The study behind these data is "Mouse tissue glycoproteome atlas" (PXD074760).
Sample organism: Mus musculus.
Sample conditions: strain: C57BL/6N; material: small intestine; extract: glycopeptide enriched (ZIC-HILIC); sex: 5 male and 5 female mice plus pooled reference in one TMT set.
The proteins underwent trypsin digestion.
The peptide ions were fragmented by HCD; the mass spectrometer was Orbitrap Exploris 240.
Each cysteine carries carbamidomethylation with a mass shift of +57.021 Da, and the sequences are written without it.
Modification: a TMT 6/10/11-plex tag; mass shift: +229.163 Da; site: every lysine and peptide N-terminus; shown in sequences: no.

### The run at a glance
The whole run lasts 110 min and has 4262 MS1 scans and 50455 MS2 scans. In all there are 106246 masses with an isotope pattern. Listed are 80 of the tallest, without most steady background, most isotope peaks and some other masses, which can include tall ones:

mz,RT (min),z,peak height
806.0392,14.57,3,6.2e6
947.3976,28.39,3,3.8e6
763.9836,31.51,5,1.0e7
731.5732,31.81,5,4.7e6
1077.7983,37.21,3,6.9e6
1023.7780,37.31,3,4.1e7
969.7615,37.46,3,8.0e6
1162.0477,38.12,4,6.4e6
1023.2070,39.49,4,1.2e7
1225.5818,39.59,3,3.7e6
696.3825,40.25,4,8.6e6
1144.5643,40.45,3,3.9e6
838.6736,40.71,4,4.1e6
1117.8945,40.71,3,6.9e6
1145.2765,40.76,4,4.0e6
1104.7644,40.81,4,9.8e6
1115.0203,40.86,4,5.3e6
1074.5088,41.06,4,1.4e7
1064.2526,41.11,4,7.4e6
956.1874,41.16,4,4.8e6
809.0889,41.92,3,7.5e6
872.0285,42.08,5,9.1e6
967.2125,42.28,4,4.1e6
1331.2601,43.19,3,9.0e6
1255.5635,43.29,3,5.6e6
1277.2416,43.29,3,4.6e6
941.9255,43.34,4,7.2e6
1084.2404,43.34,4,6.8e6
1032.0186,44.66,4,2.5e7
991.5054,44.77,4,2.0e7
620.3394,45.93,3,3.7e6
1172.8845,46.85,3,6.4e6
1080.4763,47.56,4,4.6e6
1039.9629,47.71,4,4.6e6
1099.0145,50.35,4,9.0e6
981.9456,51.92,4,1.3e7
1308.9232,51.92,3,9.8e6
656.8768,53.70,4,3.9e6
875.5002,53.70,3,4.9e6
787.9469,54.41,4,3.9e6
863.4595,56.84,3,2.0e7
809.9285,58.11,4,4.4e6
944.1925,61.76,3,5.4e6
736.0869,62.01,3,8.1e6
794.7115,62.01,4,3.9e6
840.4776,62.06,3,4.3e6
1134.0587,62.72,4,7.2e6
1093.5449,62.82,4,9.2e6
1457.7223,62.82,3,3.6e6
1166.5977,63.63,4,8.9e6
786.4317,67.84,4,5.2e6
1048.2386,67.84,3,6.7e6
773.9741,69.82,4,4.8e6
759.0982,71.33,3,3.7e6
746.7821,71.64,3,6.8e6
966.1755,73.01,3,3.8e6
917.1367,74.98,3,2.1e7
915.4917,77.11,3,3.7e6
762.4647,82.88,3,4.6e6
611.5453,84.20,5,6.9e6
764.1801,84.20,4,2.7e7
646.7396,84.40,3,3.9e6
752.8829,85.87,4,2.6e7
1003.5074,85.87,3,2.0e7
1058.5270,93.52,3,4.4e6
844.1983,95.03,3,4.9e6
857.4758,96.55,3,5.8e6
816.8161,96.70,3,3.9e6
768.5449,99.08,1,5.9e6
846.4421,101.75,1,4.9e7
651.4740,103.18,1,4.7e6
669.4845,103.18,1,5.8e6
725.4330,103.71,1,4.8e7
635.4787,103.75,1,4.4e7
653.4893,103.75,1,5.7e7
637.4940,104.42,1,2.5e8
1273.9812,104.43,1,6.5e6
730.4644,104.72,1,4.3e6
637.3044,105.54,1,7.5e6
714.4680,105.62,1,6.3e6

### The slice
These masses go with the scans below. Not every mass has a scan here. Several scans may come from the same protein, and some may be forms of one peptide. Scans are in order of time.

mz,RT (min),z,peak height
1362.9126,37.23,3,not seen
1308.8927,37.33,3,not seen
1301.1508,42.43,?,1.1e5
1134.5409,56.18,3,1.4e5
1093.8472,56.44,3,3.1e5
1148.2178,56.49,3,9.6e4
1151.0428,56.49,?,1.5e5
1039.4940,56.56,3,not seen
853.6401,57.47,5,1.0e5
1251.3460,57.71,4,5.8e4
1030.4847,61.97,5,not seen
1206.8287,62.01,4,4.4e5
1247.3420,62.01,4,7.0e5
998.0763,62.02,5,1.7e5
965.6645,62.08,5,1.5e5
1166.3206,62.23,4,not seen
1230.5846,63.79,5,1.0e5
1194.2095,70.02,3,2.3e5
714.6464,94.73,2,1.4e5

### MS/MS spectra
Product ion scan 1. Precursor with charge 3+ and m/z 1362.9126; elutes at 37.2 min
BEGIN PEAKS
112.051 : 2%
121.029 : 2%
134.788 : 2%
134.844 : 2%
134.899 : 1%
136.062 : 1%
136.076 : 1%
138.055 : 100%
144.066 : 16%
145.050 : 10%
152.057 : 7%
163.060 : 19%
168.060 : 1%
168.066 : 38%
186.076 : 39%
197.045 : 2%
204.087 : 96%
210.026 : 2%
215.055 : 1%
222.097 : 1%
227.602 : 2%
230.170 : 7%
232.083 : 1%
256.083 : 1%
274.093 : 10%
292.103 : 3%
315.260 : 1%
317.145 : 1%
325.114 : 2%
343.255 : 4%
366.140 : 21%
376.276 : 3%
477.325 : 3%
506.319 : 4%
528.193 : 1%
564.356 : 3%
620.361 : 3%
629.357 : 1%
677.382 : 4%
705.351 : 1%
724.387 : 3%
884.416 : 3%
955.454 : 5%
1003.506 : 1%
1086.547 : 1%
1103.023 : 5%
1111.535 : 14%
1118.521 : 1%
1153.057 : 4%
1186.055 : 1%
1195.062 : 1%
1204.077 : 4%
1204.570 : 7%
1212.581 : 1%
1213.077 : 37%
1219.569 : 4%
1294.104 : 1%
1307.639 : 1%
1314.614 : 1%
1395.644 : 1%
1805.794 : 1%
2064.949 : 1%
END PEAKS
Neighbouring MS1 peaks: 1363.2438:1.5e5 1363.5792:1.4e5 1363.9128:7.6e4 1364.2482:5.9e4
Shortlist:
#1 LYNGPNDTYACCSTK, glycosylated (about 1865 Da of glycan, composition uncertain)	very likely, 90%
Protein: NPC1-like intracellular cholesterol transporter 1 (Npc1l1, Q6T3U4)
Annotation: {"ox HexNAc fragment": 138.06, "ox HexNAc": 204.09, "ox HexNAc-H2O": 186.08, "ox HexNAc-2H2O": 168.07, "Y1^2+": 1213.08, "ox HexHexNAc": 366.14, "ox HexNAc fragment": 144.07, "Y0^2+": 1111.54, "cleaved tag": 230.17, "y6": 955.45, "y8": 1219.57, "b2": 506.32, "b4": 677.38, "b1": 343.26, "y1": 376.28, "y2": 477.33, "b3": 620.36, "y5": 884.42, "y3": 564.36, "y4": 724.39, "imm Y": 136.08, "a1": 315.26, "Y2^2+": 1314.61, "b8-18": 1086.55, "ox Hex2HexNAc": 528.19, "y7": 1118.52, "b7": 1003.51, "Y3^2+": 1395.64}

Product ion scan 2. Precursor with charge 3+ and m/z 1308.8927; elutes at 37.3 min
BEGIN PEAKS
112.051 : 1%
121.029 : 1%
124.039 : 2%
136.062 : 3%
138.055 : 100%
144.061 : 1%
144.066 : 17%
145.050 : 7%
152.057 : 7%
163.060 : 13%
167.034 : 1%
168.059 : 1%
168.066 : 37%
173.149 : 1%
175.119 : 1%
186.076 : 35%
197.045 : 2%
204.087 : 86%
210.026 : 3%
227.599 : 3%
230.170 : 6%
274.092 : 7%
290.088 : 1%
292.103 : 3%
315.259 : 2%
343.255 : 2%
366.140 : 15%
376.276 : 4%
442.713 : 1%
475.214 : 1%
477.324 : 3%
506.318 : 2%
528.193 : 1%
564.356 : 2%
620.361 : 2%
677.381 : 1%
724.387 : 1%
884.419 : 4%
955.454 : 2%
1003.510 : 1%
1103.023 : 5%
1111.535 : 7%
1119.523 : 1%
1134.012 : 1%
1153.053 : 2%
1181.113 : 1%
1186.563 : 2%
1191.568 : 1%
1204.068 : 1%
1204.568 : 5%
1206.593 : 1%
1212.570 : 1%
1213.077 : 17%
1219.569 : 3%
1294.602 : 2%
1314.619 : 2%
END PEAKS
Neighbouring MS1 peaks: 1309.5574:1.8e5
Shortlist:
#1 LYNGPNDTYACCSTK, glycosylated (about 1703 Da of glycan, composition uncertain)	very likely, 90%
Protein: NPC1-like intracellular cholesterol transporter 1 (Npc1l1, Q6T3U4)
Annotation: {"ox HexNAc fragment": 138.06, "ox HexNAc": 204.09, "ox HexNAc-2H2O": 168.07, "ox HexNAc-H2O": 186.08, "Y1^2+": 1213.08, "ox HexNAc fragment": 144.07, "ox HexHexNAc": 366.14, "Y0^2+": 1111.54, "cleaved tag": 230.17, "y5": 884.42, "y1": 376.28, "y8": 1219.57, "y2": 477.32, "b3": 620.36, "b2": 506.32, "y6": 955.45, "b1": 343.26, "Y2^2+": 1314.62, "y3": 564.36, "a1": 315.26, "y4": 724.39, "b4": 677.38, "b7": 1003.51, "ox Hex2HexNAc": 528.19, "y5^2+": 442.71}

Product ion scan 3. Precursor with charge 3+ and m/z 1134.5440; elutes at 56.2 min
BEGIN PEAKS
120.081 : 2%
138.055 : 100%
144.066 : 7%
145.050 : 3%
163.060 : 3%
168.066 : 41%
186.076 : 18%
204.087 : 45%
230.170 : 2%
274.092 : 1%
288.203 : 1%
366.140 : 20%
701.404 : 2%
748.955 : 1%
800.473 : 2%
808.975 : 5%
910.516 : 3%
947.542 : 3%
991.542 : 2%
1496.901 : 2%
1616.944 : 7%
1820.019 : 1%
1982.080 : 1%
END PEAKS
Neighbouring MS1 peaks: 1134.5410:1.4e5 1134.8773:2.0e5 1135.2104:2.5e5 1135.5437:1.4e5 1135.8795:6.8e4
Shortlist: no reliable match

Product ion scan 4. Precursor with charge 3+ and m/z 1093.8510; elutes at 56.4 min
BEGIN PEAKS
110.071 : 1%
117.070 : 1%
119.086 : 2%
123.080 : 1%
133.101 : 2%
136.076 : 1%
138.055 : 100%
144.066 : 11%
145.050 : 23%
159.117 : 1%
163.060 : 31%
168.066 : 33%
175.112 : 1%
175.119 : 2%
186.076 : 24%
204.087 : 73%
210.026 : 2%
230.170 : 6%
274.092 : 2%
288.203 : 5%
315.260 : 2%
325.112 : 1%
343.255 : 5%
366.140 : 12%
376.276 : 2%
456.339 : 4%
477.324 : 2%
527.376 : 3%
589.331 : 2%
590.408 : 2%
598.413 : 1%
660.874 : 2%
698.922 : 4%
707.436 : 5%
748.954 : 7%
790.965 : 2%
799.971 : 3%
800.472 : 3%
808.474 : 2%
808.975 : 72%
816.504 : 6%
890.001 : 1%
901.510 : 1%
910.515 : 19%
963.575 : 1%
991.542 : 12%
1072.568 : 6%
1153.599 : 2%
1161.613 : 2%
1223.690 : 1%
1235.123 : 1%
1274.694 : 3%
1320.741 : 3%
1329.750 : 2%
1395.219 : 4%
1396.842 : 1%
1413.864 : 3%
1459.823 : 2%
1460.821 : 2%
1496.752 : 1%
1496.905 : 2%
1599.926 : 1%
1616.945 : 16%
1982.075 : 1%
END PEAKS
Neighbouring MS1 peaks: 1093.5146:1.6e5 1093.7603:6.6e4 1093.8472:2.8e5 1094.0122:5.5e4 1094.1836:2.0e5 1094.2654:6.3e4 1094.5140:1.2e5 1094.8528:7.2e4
Shortlist:
#1 LLAANITAELR plus an N-glycan near 1865 Da; its composition is open, taking the precursor as the M+1 isotope peak	very likely, 90%
Protein: NPC1-like intracellular cholesterol transporter 1 (Npc1l1, Q6T3U4)
Annotation: {"ox HexNAc fragment": 138.06, "ox HexNAc": 204.09, "Y1^2+": 808.98, "ox HexNAc-2H2O": 168.07, "ox HexNAc-H2O": 186.08, "Y2^2+": 910.52, "Y1": 1616.95, "Y3^2+": 991.54, "ox HexHexNAc": 366.14, "ox HexNAc fragment": 144.07, "Y4^2+": 1072.57, "cleaved tag": 230.17, "b1": 343.26, "Y0^2+": 707.44, "y2": 288.20, "b2": 456.34, "b3": 527.38, "Y0": 1413.86, "y1": 175.12, "y5": 589.33, "Y5^2+": 1153.60, "a1": 315.26, "b4": 598.41, "Y3": 1982.08}

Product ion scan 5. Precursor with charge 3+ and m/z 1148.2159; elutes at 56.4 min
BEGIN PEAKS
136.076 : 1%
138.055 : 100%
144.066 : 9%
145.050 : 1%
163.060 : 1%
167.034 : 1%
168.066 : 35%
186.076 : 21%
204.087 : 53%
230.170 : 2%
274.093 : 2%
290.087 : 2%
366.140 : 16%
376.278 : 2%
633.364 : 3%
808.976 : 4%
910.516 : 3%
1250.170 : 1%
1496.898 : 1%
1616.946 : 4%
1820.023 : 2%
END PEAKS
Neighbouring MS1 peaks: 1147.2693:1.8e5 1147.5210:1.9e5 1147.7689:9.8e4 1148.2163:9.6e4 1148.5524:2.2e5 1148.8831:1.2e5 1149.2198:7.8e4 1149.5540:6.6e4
Shortlist: not identified

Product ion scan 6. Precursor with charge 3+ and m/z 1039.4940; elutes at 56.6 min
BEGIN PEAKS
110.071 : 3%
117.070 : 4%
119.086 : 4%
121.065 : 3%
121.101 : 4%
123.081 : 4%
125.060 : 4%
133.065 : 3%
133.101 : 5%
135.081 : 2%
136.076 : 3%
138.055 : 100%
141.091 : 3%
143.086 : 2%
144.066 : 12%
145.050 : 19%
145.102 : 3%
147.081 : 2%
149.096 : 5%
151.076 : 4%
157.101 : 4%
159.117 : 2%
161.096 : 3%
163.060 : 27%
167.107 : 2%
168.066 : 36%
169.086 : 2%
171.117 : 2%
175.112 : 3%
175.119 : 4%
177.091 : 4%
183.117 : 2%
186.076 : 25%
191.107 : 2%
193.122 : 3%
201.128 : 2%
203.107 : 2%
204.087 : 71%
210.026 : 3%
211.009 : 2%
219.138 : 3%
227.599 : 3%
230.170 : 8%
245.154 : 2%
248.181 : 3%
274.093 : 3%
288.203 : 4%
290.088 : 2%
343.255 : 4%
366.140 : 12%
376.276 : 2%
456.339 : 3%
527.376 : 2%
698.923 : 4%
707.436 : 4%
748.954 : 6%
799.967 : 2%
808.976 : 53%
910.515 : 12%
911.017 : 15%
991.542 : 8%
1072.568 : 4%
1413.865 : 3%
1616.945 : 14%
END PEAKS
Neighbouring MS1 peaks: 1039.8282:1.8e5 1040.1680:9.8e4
Shortlist:
#1 LLAANITAELR, glycosylated (about 1703 Da of glycan, composition uncertain)	very likely, 90%
Protein: NPC1-like intracellular cholesterol transporter 1 (Npc1l1, Q6T3U4)
Annotation: {"ox HexNAc fragment": 138.06, "ox HexNAc": 204.09, "Y1^2+": 808.98, "ox HexNAc-2H2O": 168.07, "ox HexNAc-H2O": 186.08, "Y2^2+ isotope": 911.02, "Y1": 1616.95, "Y2^2+": 910.52, "ox HexHexNAc": 366.14, "ox HexNAc fragment": 144.07, "cleaved tag": 230.17, "Y3^2+": 991.54, "y1": 175.12, "Y0^2+": 707.44, "Y4^2+": 1072.57, "b1": 343.26, "y2": 288.20, "b2": 456.34, "Y0": 1413.87, "b3": 527.38}

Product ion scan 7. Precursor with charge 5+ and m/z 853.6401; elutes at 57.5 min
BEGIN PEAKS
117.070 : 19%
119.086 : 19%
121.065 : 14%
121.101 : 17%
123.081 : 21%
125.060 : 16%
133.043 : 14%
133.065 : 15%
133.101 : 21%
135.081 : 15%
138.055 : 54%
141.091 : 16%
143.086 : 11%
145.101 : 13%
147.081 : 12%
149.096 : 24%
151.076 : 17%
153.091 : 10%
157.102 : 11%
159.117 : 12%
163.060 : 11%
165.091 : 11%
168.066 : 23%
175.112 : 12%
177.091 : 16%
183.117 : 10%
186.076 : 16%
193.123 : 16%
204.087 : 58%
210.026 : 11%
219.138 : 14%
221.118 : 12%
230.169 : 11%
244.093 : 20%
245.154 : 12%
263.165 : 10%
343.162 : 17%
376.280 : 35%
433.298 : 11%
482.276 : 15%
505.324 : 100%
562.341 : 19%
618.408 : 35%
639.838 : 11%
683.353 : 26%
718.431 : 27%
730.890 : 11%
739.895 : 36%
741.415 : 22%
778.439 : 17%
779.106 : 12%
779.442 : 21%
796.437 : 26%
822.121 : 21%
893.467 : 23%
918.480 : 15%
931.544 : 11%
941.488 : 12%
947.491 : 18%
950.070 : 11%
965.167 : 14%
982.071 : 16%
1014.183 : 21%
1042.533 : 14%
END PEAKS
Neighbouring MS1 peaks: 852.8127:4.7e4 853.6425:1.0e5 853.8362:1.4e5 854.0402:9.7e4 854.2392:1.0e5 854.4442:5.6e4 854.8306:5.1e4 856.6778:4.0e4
Shortlist:
#1 TKCDEWSIISEGKIECESAETTEDCIEK	near certain, 99%
Protein: Serotransferrin (Tf, Q921I1)
Annotation: {"y2": 505.32, "b8^2+": 739.90, "y3": 618.41, "y1": 376.28, "b7^2+": 683.35, "b9^2+": 796.44, "y5": 893.47, "b13^3+": 741.42, "b14^3+ isotope": 779.44, "b20^3+": 1014.18, "b15^3+": 822.12, "b18^3+": 947.49, "y4": 778.44, "b4^2+": 482.28, "b17^3+": 918.48, "imm C(cam)": 133.04, "b14^3+": 779.11, "b6^2+": 639.84, "b8-18^2+": 730.89}

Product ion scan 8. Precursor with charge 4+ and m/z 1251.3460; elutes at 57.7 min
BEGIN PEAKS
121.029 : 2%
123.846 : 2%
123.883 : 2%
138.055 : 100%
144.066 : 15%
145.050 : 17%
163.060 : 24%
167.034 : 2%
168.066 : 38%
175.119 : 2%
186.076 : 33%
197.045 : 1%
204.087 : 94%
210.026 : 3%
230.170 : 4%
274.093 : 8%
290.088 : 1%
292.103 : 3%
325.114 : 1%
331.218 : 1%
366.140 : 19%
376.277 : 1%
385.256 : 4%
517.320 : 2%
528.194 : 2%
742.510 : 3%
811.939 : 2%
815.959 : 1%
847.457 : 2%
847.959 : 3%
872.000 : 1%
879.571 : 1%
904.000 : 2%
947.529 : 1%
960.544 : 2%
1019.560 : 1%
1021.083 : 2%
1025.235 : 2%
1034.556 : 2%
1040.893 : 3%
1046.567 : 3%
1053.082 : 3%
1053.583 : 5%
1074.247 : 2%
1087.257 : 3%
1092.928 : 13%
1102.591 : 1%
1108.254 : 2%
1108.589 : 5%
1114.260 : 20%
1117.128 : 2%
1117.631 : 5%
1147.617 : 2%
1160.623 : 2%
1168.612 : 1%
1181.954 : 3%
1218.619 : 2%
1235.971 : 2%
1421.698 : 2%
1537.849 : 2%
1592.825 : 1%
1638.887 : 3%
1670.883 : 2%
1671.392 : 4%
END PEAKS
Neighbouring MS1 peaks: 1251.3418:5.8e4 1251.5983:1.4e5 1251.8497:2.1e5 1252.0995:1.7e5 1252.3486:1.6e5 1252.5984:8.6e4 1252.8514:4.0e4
Shortlist:
#1 TSVNLSSDGQIIASQFM[Oxidation]AYHKPLR carrying about 1865 Da of N-glycan of unsettled composition	very likely, 90%
Protein: NPC1-like intracellular cholesterol transporter 1 (Npc1l1, Q6T3U4)
Annotation: {"ox HexNAc fragment": 138.06, "ox HexNAc": 204.09, "ox HexNAc-2H2O": 168.07, "ox HexNAc-H2O": 186.08, "Y1^3+": 1114.26, "ox HexHexNAc": 366.14, "ox HexNAc fragment": 144.07, "y16^2+ isotope": 1053.58, "cleaved tag": 230.17, "Y1^2+ isotope": 1671.39, "y3": 385.26, "Y0^3+": 1046.57, "Y2^3+": 1181.95, "y12^2+ isotope": 847.96, "y16^2+": 1053.08, "y4": 742.51, "y13^2+": 904.00, "y1": 175.12, "y16-64^2+": 1021.08, "y12^2+": 847.46, "b3": 517.32, "ox Hex2HexNAc": 528.19, "Y1^2+": 1670.88, "b10": 1218.62, "y11^2+": 811.94, "Y3^3+": 1235.97, "y14^2+": 960.54, "y5": 879.57, "y13-64^2+": 872.00, "b1": 331.22}

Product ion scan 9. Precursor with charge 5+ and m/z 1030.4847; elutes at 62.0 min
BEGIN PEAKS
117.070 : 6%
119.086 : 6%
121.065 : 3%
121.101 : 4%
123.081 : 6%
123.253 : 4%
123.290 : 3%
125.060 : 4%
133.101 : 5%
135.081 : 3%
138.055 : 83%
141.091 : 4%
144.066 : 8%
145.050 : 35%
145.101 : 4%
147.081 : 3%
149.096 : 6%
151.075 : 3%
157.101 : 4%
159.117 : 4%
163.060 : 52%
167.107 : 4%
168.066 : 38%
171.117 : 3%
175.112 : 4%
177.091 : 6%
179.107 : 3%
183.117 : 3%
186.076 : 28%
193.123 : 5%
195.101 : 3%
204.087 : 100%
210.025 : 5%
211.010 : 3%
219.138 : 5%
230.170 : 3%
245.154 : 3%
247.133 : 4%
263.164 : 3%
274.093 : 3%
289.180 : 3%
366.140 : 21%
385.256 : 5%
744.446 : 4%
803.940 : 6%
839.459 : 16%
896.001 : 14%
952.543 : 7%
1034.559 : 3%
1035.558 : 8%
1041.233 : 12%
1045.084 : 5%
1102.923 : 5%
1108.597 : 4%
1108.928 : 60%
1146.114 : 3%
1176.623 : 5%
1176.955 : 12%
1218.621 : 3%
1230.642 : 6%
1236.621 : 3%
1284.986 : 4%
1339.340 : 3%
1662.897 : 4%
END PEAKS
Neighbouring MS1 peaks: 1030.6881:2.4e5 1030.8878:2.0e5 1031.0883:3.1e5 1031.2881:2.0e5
Shortlist:
#1 TSVN[Glycan:HexNAc2Hex10]LSSDGQIIASQFMAYHKPLR	very likely, 90%
Protein: NPC1-like intracellular cholesterol transporter 1 (Npc1l1, Q6T3U4)
Annotation: {"ox HexNAc": 204.09, "ox HexNAc fragment": 138.06, "Y1^3+": 1108.93, "ox HexNAc-2H2O": 168.07, "ox HexNAc-H2O": 186.08, "ox HexHexNAc": 366.14, "y12^2+": 839.46, "y13^2+": 896.00, "Y2^3+ isotope": 1176.96, "Y0^3+": 1041.23, "ox HexNAc fragment": 144.07, "y14^2+": 952.54, "y11^2+": 803.94, "Y3^3+": 1230.64, "y16^2+": 1045.08, "Y2^3+": 1176.62, "y3": 385.26, "b5": 744.45, "Y1^2+": 1662.90, "y18^2+": 1146.11, "b10": 1218.62, "cleaved tag": 230.17}

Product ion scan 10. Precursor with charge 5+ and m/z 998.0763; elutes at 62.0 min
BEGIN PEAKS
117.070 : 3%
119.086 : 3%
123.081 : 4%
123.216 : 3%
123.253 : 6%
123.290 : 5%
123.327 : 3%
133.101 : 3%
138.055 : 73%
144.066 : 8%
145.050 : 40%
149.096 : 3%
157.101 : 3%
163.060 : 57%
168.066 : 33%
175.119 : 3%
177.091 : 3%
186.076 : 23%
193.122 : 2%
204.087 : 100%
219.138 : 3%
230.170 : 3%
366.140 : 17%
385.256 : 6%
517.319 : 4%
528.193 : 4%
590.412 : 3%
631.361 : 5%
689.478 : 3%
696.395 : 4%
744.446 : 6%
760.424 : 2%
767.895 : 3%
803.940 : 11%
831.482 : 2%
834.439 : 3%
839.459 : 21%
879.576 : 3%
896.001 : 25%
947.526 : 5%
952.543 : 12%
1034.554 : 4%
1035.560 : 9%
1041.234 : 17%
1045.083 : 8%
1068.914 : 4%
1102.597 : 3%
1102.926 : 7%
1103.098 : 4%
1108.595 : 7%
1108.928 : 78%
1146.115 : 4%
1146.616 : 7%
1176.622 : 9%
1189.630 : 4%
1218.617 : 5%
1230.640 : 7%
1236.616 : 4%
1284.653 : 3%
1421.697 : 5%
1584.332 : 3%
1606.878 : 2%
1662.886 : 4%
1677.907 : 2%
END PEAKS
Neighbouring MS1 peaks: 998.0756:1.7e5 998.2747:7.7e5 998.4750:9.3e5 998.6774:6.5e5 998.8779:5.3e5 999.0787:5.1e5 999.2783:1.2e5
Shortlist:
#1 TSVN[Glycan:HexNAc2Hex9]LSSDGQIIASQFMAYHKPLR	very likely, 90%
Protein: NPC1-like intracellular cholesterol transporter 1 (Npc1l1, Q6T3U4)
Annotation: {"ox HexNAc": 204.09, "Y1^3+": 1108.93, "ox HexNAc fragment": 138.06, "ox HexNAc-2H2O": 168.07, "y13^2+": 896.00, "ox HexNAc-H2O": 186.08, "y12^2+": 839.46, "Y0^3+": 1041.23, "ox HexHexNAc": 366.14, "y14^2+": 952.54, "y11^2+": 803.94, "Y2^3+": 1176.62, "ox HexNAc fragment": 144.07, "y16^2+": 1045.08, "Y3^3+": 1230.64, "y18^2+ isotope": 1146.62, "y3": 385.26, "b5": 744.45, "b4": 631.36, "b10": 1218.62, "y18^2+": 1146.12, "Y1^2+": 1662.89, "y17^2+ isotope": 1103.10, "b3": 517.32, "y9^2+": 696.40, "ox Hex2HexNAc": 528.19, "y19^2+": 1189.63, "Y4^3+": 1284.65, "y5": 879.58, "cleaved tag": 230.17, "y1": 175.12, "y17^2+": 1102.60, "y10^2+": 760.42, "b6": 831.48, "y11": 1606.88, "y12": 1677.91}

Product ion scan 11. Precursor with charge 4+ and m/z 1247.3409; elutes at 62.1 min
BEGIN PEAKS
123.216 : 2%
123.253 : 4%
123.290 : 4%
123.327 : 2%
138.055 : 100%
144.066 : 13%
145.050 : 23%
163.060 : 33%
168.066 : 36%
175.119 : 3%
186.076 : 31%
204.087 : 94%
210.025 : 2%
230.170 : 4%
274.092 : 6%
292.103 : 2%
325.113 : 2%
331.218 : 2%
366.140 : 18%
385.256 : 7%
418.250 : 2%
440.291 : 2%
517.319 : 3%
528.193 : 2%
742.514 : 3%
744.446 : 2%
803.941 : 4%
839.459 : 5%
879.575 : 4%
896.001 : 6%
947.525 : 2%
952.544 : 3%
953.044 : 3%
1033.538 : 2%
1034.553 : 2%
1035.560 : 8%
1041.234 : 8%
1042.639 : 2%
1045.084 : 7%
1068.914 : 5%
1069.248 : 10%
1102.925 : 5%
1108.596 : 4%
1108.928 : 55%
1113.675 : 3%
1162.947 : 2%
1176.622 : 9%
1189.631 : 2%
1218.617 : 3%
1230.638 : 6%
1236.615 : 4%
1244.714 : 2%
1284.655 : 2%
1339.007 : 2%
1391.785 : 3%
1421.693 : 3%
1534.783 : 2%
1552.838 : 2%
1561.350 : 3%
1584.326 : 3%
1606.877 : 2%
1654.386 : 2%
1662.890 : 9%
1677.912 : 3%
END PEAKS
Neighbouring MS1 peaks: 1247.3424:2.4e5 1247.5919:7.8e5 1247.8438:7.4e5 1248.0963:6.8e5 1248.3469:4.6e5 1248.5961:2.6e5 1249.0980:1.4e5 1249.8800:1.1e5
Shortlist:
#1 TSVNLSSDGQIIASQFMAYHKPLR carrying about 1865 Da of N-glycan of unsettled composition	very likely, 90%
Protein: NPC1-like intracellular cholesterol transporter 1 (Npc1l1, Q6T3U4)
Annotation: {"ox HexNAc fragment": 138.06, "ox HexNAc": 204.09, "Y1^3+": 1108.93, "ox HexNAc-2H2O": 168.07, "ox HexNAc-H2O": 186.08, "ox HexHexNAc": 366.14, "ox HexNAc fragment": 144.07, "Y2^3+": 1176.62, "Y1^2+": 1662.89, "Y0^3+": 1041.23, "y16^2+": 1045.08, "y3": 385.26, "y13^2+": 896.00, "Y3^3+": 1230.64, "y12^2+": 839.46, "cleaved tag": 230.17, "y11^2+": 803.94, "y5": 879.58, "y14^2+ isotope": 953.04, "Y0^2+": 1561.35, "y4": 742.51, "y12": 1677.91, "y7": 1113.68, "b3": 517.32, "b10": 1218.62, "y9": 1391.79, "y14^2+": 952.54, "y1": 175.12, "y8": 1244.71, "y19^2+": 1189.63, "Y4^3+": 1284.66, "b5": 744.45, "y6": 1042.64, "y11": 1606.88, "b1": 331.22, "ox Hex2HexNAc": 528.19, "b2": 418.25, "b8": 1033.54, "y5^2+": 440.29}

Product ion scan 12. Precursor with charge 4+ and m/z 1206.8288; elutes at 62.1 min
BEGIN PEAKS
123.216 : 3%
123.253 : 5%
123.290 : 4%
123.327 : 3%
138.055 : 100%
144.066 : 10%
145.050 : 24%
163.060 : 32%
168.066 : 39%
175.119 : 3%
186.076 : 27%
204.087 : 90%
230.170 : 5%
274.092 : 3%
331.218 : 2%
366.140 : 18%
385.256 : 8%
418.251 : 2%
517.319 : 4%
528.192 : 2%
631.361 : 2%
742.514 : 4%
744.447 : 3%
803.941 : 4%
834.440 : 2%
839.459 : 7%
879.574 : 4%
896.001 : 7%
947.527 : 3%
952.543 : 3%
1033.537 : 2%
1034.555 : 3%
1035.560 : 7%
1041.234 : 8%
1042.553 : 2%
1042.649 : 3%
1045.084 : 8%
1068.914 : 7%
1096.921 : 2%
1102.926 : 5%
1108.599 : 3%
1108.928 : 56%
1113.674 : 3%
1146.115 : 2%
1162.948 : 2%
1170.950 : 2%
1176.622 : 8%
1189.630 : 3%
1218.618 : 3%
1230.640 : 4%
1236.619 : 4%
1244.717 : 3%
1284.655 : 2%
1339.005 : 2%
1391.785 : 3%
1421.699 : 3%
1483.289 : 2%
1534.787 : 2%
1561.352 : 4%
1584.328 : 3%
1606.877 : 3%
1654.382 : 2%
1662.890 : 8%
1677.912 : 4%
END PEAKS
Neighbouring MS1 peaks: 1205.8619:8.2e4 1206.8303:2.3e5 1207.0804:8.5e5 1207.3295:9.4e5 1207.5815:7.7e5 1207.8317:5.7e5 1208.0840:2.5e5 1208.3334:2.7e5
Shortlist:
#1 TSVN[Glycan:HexNAc2Hex8]LSSDGQIIASQFMAYHKPLR	very likely, 90%
Protein: NPC1-like intracellular cholesterol transporter 1 (Npc1l1, Q6T3U4)
Annotation: {"ox HexNAc fragment": 138.06, "ox HexNAc": 204.09, "Y1^3+": 1108.93, "ox HexNAc-2H2O": 168.07, "ox HexNAc-H2O": 186.08, "ox HexHexNAc": 366.14, "ox HexNAc fragment": 144.07, "Y2^3+": 1176.62, "Y1^2+": 1662.89, "y3": 385.26, "Y0^3+": 1041.23, "y16^2+": 1045.08, "y13^2+": 896.00, "y12^2+": 839.46, "cleaved tag": 230.17, "y12": 1677.91, "Y3^3+": 1230.64, "y11^2+": 803.94, "b3": 517.32, "y4": 742.51, "y5": 879.57, "Y0^2+": 1561.35, "y14^2+": 952.54, "y8": 1244.72, "y1": 175.12, "b10": 1218.62, "y9": 1391.79, "y7": 1113.67, "y11": 1606.88, "b5": 744.45, "y19^2+": 1189.63, "Y4^3+": 1284.66, "ox Hex2HexNAc": 528.19, "b1": 331.22, "b2": 418.25, "y18^2+": 1146.12, "b4": 631.36, "b8": 1033.54}

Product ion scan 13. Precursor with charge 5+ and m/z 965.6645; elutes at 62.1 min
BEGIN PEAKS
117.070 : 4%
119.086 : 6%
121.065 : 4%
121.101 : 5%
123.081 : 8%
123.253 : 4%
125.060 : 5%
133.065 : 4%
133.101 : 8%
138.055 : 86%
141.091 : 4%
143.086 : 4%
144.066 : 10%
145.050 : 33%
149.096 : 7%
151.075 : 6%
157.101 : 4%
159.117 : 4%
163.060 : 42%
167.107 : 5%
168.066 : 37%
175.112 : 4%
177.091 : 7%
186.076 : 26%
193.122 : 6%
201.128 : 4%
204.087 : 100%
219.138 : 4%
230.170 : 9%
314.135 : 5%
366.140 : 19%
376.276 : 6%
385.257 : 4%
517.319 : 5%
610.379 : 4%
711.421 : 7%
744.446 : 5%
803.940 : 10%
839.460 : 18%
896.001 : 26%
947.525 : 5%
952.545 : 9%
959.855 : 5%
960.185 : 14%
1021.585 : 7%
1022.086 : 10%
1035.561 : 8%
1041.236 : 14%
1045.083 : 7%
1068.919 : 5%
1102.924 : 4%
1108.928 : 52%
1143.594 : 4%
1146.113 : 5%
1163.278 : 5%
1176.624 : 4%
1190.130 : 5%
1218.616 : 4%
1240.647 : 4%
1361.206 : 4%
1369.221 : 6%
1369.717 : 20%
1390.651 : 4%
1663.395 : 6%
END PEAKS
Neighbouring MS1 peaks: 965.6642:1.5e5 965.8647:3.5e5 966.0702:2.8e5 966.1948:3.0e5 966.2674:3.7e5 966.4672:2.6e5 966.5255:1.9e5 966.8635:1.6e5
Shortlist:
#1 TSVN[Glycan:HexNAc2Hex8]LSSDGQIIASQFMAYHKPLR	very likely, 90%
Protein: NPC1-like intracellular cholesterol transporter 1 (Npc1l1, Q6T3U4)
Annotation: {"ox HexNAc": 204.09, "ox HexNAc fragment": 138.06, "Y1^3+": 1108.93, "ox HexNAc-2H2O": 168.07, "ox HexNAc-H2O": 186.08, "y13^2+": 896.00, "ox HexHexNAc": 366.14, "y12^2+": 839.46, "Y0^3+": 1041.24, "y11^2+": 803.94, "ox HexNAc fragment": 144.07, "y14^2+": 952.55, "cleaved tag": 230.17, "y16^2+": 1045.08, "b21^2+": 1369.22, "b5": 744.45, "b3": 517.32, "y18^2+": 1146.11, "b10": 1218.62, "y3": 385.26, "Y2^3+": 1176.62}

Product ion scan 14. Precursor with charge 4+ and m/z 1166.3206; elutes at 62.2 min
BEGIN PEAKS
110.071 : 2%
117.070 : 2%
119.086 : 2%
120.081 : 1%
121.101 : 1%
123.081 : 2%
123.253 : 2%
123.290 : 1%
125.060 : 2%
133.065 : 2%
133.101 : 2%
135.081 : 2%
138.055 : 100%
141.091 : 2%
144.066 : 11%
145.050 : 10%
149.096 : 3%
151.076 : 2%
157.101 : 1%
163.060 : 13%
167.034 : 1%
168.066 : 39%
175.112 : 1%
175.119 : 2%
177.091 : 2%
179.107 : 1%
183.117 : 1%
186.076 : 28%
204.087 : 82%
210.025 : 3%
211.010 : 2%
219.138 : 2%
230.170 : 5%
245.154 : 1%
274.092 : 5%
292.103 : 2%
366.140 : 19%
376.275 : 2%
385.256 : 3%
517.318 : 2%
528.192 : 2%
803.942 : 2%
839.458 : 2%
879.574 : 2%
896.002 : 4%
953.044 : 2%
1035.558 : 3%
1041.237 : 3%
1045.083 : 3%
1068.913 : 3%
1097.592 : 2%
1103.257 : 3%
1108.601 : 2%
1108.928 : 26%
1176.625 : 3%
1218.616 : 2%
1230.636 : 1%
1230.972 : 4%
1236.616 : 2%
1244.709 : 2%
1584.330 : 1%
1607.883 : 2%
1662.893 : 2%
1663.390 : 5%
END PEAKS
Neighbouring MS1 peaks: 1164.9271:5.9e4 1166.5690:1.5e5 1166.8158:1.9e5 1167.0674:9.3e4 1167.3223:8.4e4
Shortlist:
#1 TSVNLSSDGQIIASQFMAYHKPLR, glycosylated (about 1541 Da of glycan, composition uncertain)	very likely, 90%
Protein: NPC1-like intracellular cholesterol transporter 1 (Npc1l1, Q6T3U4)
Annotation: {"ox HexNAc fragment": 138.06, "ox HexNAc": 204.09, "ox HexNAc-2H2O": 168.07, "ox HexNAc-H2O": 186.08, "Y1^3+": 1108.93, "ox HexHexNAc": 366.14, "ox HexNAc fragment": 144.07, "Y1^2+ isotope": 1663.39, "cleaved tag": 230.17, "Y3^3+ isotope": 1230.97, "y13^2+": 896.00, "Y2^3+": 1176.63, "Y0^3+": 1041.24, "y16^2+": 1045.08, "y3": 385.26, "ox Hex2HexNAc": 528.19, "y12^2+": 839.46, "Y1^2+": 1662.89, "y1": 175.12, "y11^2+": 803.94, "b10": 1218.62, "imm H": 110.07, "b3": 517.32, "y8": 1244.71, "y5": 879.57, "imm F": 120.08, "Y3^3+": 1230.64}

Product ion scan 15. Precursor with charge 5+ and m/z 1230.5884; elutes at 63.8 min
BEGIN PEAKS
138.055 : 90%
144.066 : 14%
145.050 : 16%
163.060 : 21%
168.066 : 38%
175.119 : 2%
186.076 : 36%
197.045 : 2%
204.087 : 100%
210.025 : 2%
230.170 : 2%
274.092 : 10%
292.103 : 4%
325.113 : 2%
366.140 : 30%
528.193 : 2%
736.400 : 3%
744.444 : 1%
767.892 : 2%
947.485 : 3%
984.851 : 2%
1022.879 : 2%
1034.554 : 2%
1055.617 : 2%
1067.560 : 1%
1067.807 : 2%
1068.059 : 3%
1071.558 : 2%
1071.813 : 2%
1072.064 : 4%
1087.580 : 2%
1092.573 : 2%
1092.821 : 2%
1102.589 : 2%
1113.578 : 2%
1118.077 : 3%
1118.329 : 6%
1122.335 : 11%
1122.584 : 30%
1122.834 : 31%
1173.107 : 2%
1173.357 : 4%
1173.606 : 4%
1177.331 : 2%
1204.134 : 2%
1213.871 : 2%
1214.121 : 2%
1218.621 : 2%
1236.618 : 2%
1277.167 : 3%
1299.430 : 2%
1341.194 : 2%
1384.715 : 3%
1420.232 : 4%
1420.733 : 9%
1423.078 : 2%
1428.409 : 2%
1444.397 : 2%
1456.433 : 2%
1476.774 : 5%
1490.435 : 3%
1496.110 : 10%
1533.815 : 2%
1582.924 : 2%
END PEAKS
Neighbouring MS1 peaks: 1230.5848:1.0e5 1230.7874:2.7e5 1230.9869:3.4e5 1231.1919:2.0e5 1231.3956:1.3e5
Shortlist:
#1 TSVNLSSDGQIIASQFMAYHKPLRNSQDFTEALR carrying about 1865 Da of N-glycan of unsettled composition, taking the precursor as the M+1 isotope peak	very likely, 90%
Protein: NPC1-like intracellular cholesterol transporter 1 (Npc1l1, Q6T3U4)
Annotation: {"ox HexNAc": 204.09, "ox HexNAc fragment": 138.06, "ox HexNAc-2H2O": 168.07, "ox HexNAc-H2O": 186.08, "ox HexHexNAc": 366.14, "y27^3+": 1122.58, "ox HexNAc fragment": 144.07, "Y1^4+": 1122.34, "Y1^3+": 1496.11, "y22^2+ isotope": 1420.73, "y23^2+": 1476.77, "y22^2+": 1420.23, "Y2^4+ 2nd isotope": 1173.61, "Y0^4+ 2nd isotope": 1072.06, "Y2^4+ isotope": 1173.36, "y21^2+": 1384.72, "y6": 736.40, "y19^2+": 1277.17, "ox Hex2HexNAc": 528.19, "y23^3+": 984.85, "Y0^3+": 1428.41, "Y0^4+ isotope": 1071.81, "Y0^4+": 1071.56, "b10": 1218.62, "y1": 175.12, "cleaved tag": 230.17, "Y2^4+": 1173.11, "y20^2+": 1341.19, "y16^2+": 1102.59, "b5": 744.44}

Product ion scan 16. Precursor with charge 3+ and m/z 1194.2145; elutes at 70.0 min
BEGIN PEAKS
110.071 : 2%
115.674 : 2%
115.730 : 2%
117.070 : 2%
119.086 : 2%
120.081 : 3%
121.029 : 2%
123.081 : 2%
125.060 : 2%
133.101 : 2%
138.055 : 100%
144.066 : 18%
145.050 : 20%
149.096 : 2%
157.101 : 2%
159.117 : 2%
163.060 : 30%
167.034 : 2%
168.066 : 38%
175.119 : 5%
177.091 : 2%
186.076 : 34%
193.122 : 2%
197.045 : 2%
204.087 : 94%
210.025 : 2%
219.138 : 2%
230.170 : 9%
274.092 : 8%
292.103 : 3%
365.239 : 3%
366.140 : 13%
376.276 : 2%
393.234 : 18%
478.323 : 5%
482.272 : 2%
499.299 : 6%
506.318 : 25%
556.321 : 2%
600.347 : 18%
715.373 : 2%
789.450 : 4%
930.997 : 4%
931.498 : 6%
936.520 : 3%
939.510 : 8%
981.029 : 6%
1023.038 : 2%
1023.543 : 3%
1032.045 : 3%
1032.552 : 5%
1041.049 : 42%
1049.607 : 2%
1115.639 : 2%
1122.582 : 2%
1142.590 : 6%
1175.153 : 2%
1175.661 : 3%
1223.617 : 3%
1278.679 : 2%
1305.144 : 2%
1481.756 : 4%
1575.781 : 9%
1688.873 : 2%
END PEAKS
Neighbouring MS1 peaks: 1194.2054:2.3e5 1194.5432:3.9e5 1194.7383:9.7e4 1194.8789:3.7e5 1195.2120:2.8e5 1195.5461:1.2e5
Shortlist:
#1 YLPWFLNDTPNIR, glycosylated (about 1703 Da of glycan, composition uncertain)	very likely, 90%
Protein: NPC1-like intracellular cholesterol transporter 1 (Npc1l1, Q6T3U4)
Annotation: {"ox HexNAc fragment": 138.06, "ox HexNAc": 204.09, "Y1^2+": 1041.05, "ox HexNAc-2H2O": 168.07, "ox HexNAc-H2O": 186.08, "b2": 506.32, "b1": 393.23, "y5": 600.35, "ox HexNAc fragment": 144.07, "ox HexHexNAc": 366.14, "cleaved tag": 230.17, "Y0^2+": 939.51, "Y2^2+": 1142.59, "y4": 499.30, "a2": 478.32, "y1": 175.12, "b4": 789.45, "b5": 936.52, "imm F": 120.08, "a1": 365.24, "Y3^2+": 1223.62, "b6": 1049.61, "b8": 1278.68, "y4-17": 482.27, "y6": 715.37}

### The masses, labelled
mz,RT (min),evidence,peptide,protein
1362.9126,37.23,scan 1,LYNGPNDTYACCSTK plus an N-glycan near 1865 Da; its composition is open,Npc1l1
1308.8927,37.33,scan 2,"LYNGPNDTYACCSTK, glycosylated (about 1703 Da of glycan, composition uncertain)",Npc1l1
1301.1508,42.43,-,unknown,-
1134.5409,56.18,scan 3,unknown,-
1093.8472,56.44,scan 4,"LLAANITAELR, glycosylated (about 1865 Da of glycan, composition uncertain), taking the precursor as the M+1 isotope peak",Npc1l1
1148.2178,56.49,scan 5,unknown,-
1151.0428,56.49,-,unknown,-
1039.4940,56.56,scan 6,LLAANITAELR plus an N-glycan near 1703 Da; its composition is open,Npc1l1
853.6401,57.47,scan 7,TKCDEWSIISEGKIECESAETTEDCIEK,Tf
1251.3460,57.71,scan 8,TSVNLSSDGQIIASQFM[Oxidation]AYHKPLR carrying about 1865 Da of N-glycan of unsettled composition,Npc1l1
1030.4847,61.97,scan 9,TSVN[Glycan:HexNAc2Hex10]LSSDGQIIASQFMAYHKPLR,Npc1l1
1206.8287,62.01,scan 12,TSVN[Glycan:HexNAc2Hex8]LSSDGQIIASQFMAYHKPLR,Npc1l1
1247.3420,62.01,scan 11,"TSVNLSSDGQIIASQFMAYHKPLR with an N-glycan of about 1865 Da, composition not settled",Npc1l1
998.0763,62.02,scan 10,TSVN[Glycan:HexNAc2Hex9]LSSDGQIIASQFMAYHKPLR,Npc1l1
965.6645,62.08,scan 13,TSVN[Glycan:HexNAc2Hex8]LSSDGQIIASQFMAYHKPLR,Npc1l1
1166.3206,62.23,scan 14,"TSVNLSSDGQIIASQFMAYHKPLR, glycosylated (about 1541 Da of glycan, composition uncertain)",Npc1l1
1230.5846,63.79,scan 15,"TSVNLSSDGQIIASQFMAYHKPLRNSQDFTEALR plus an N-glycan near 1865 Da; its composition is open, taking the precursor as the M+1 isotope peak",Npc1l1
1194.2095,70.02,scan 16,YLPWFLNDTPNIR plus an N-glycan near 1703 Da; its composition is open,Npc1l1
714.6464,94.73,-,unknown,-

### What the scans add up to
- Scans 1, 2, 4, 6, 8, 9, 10, 11, 12, 13, 14, 15 and 16: 5 peptides of NPC1-like intracellular cholesterol transporter 1 (Npc1l1, Q6T3U4). These scans cover residues 80-94, 1012-1024, 1035-1068 and 1072-1082 of its 1333 residues.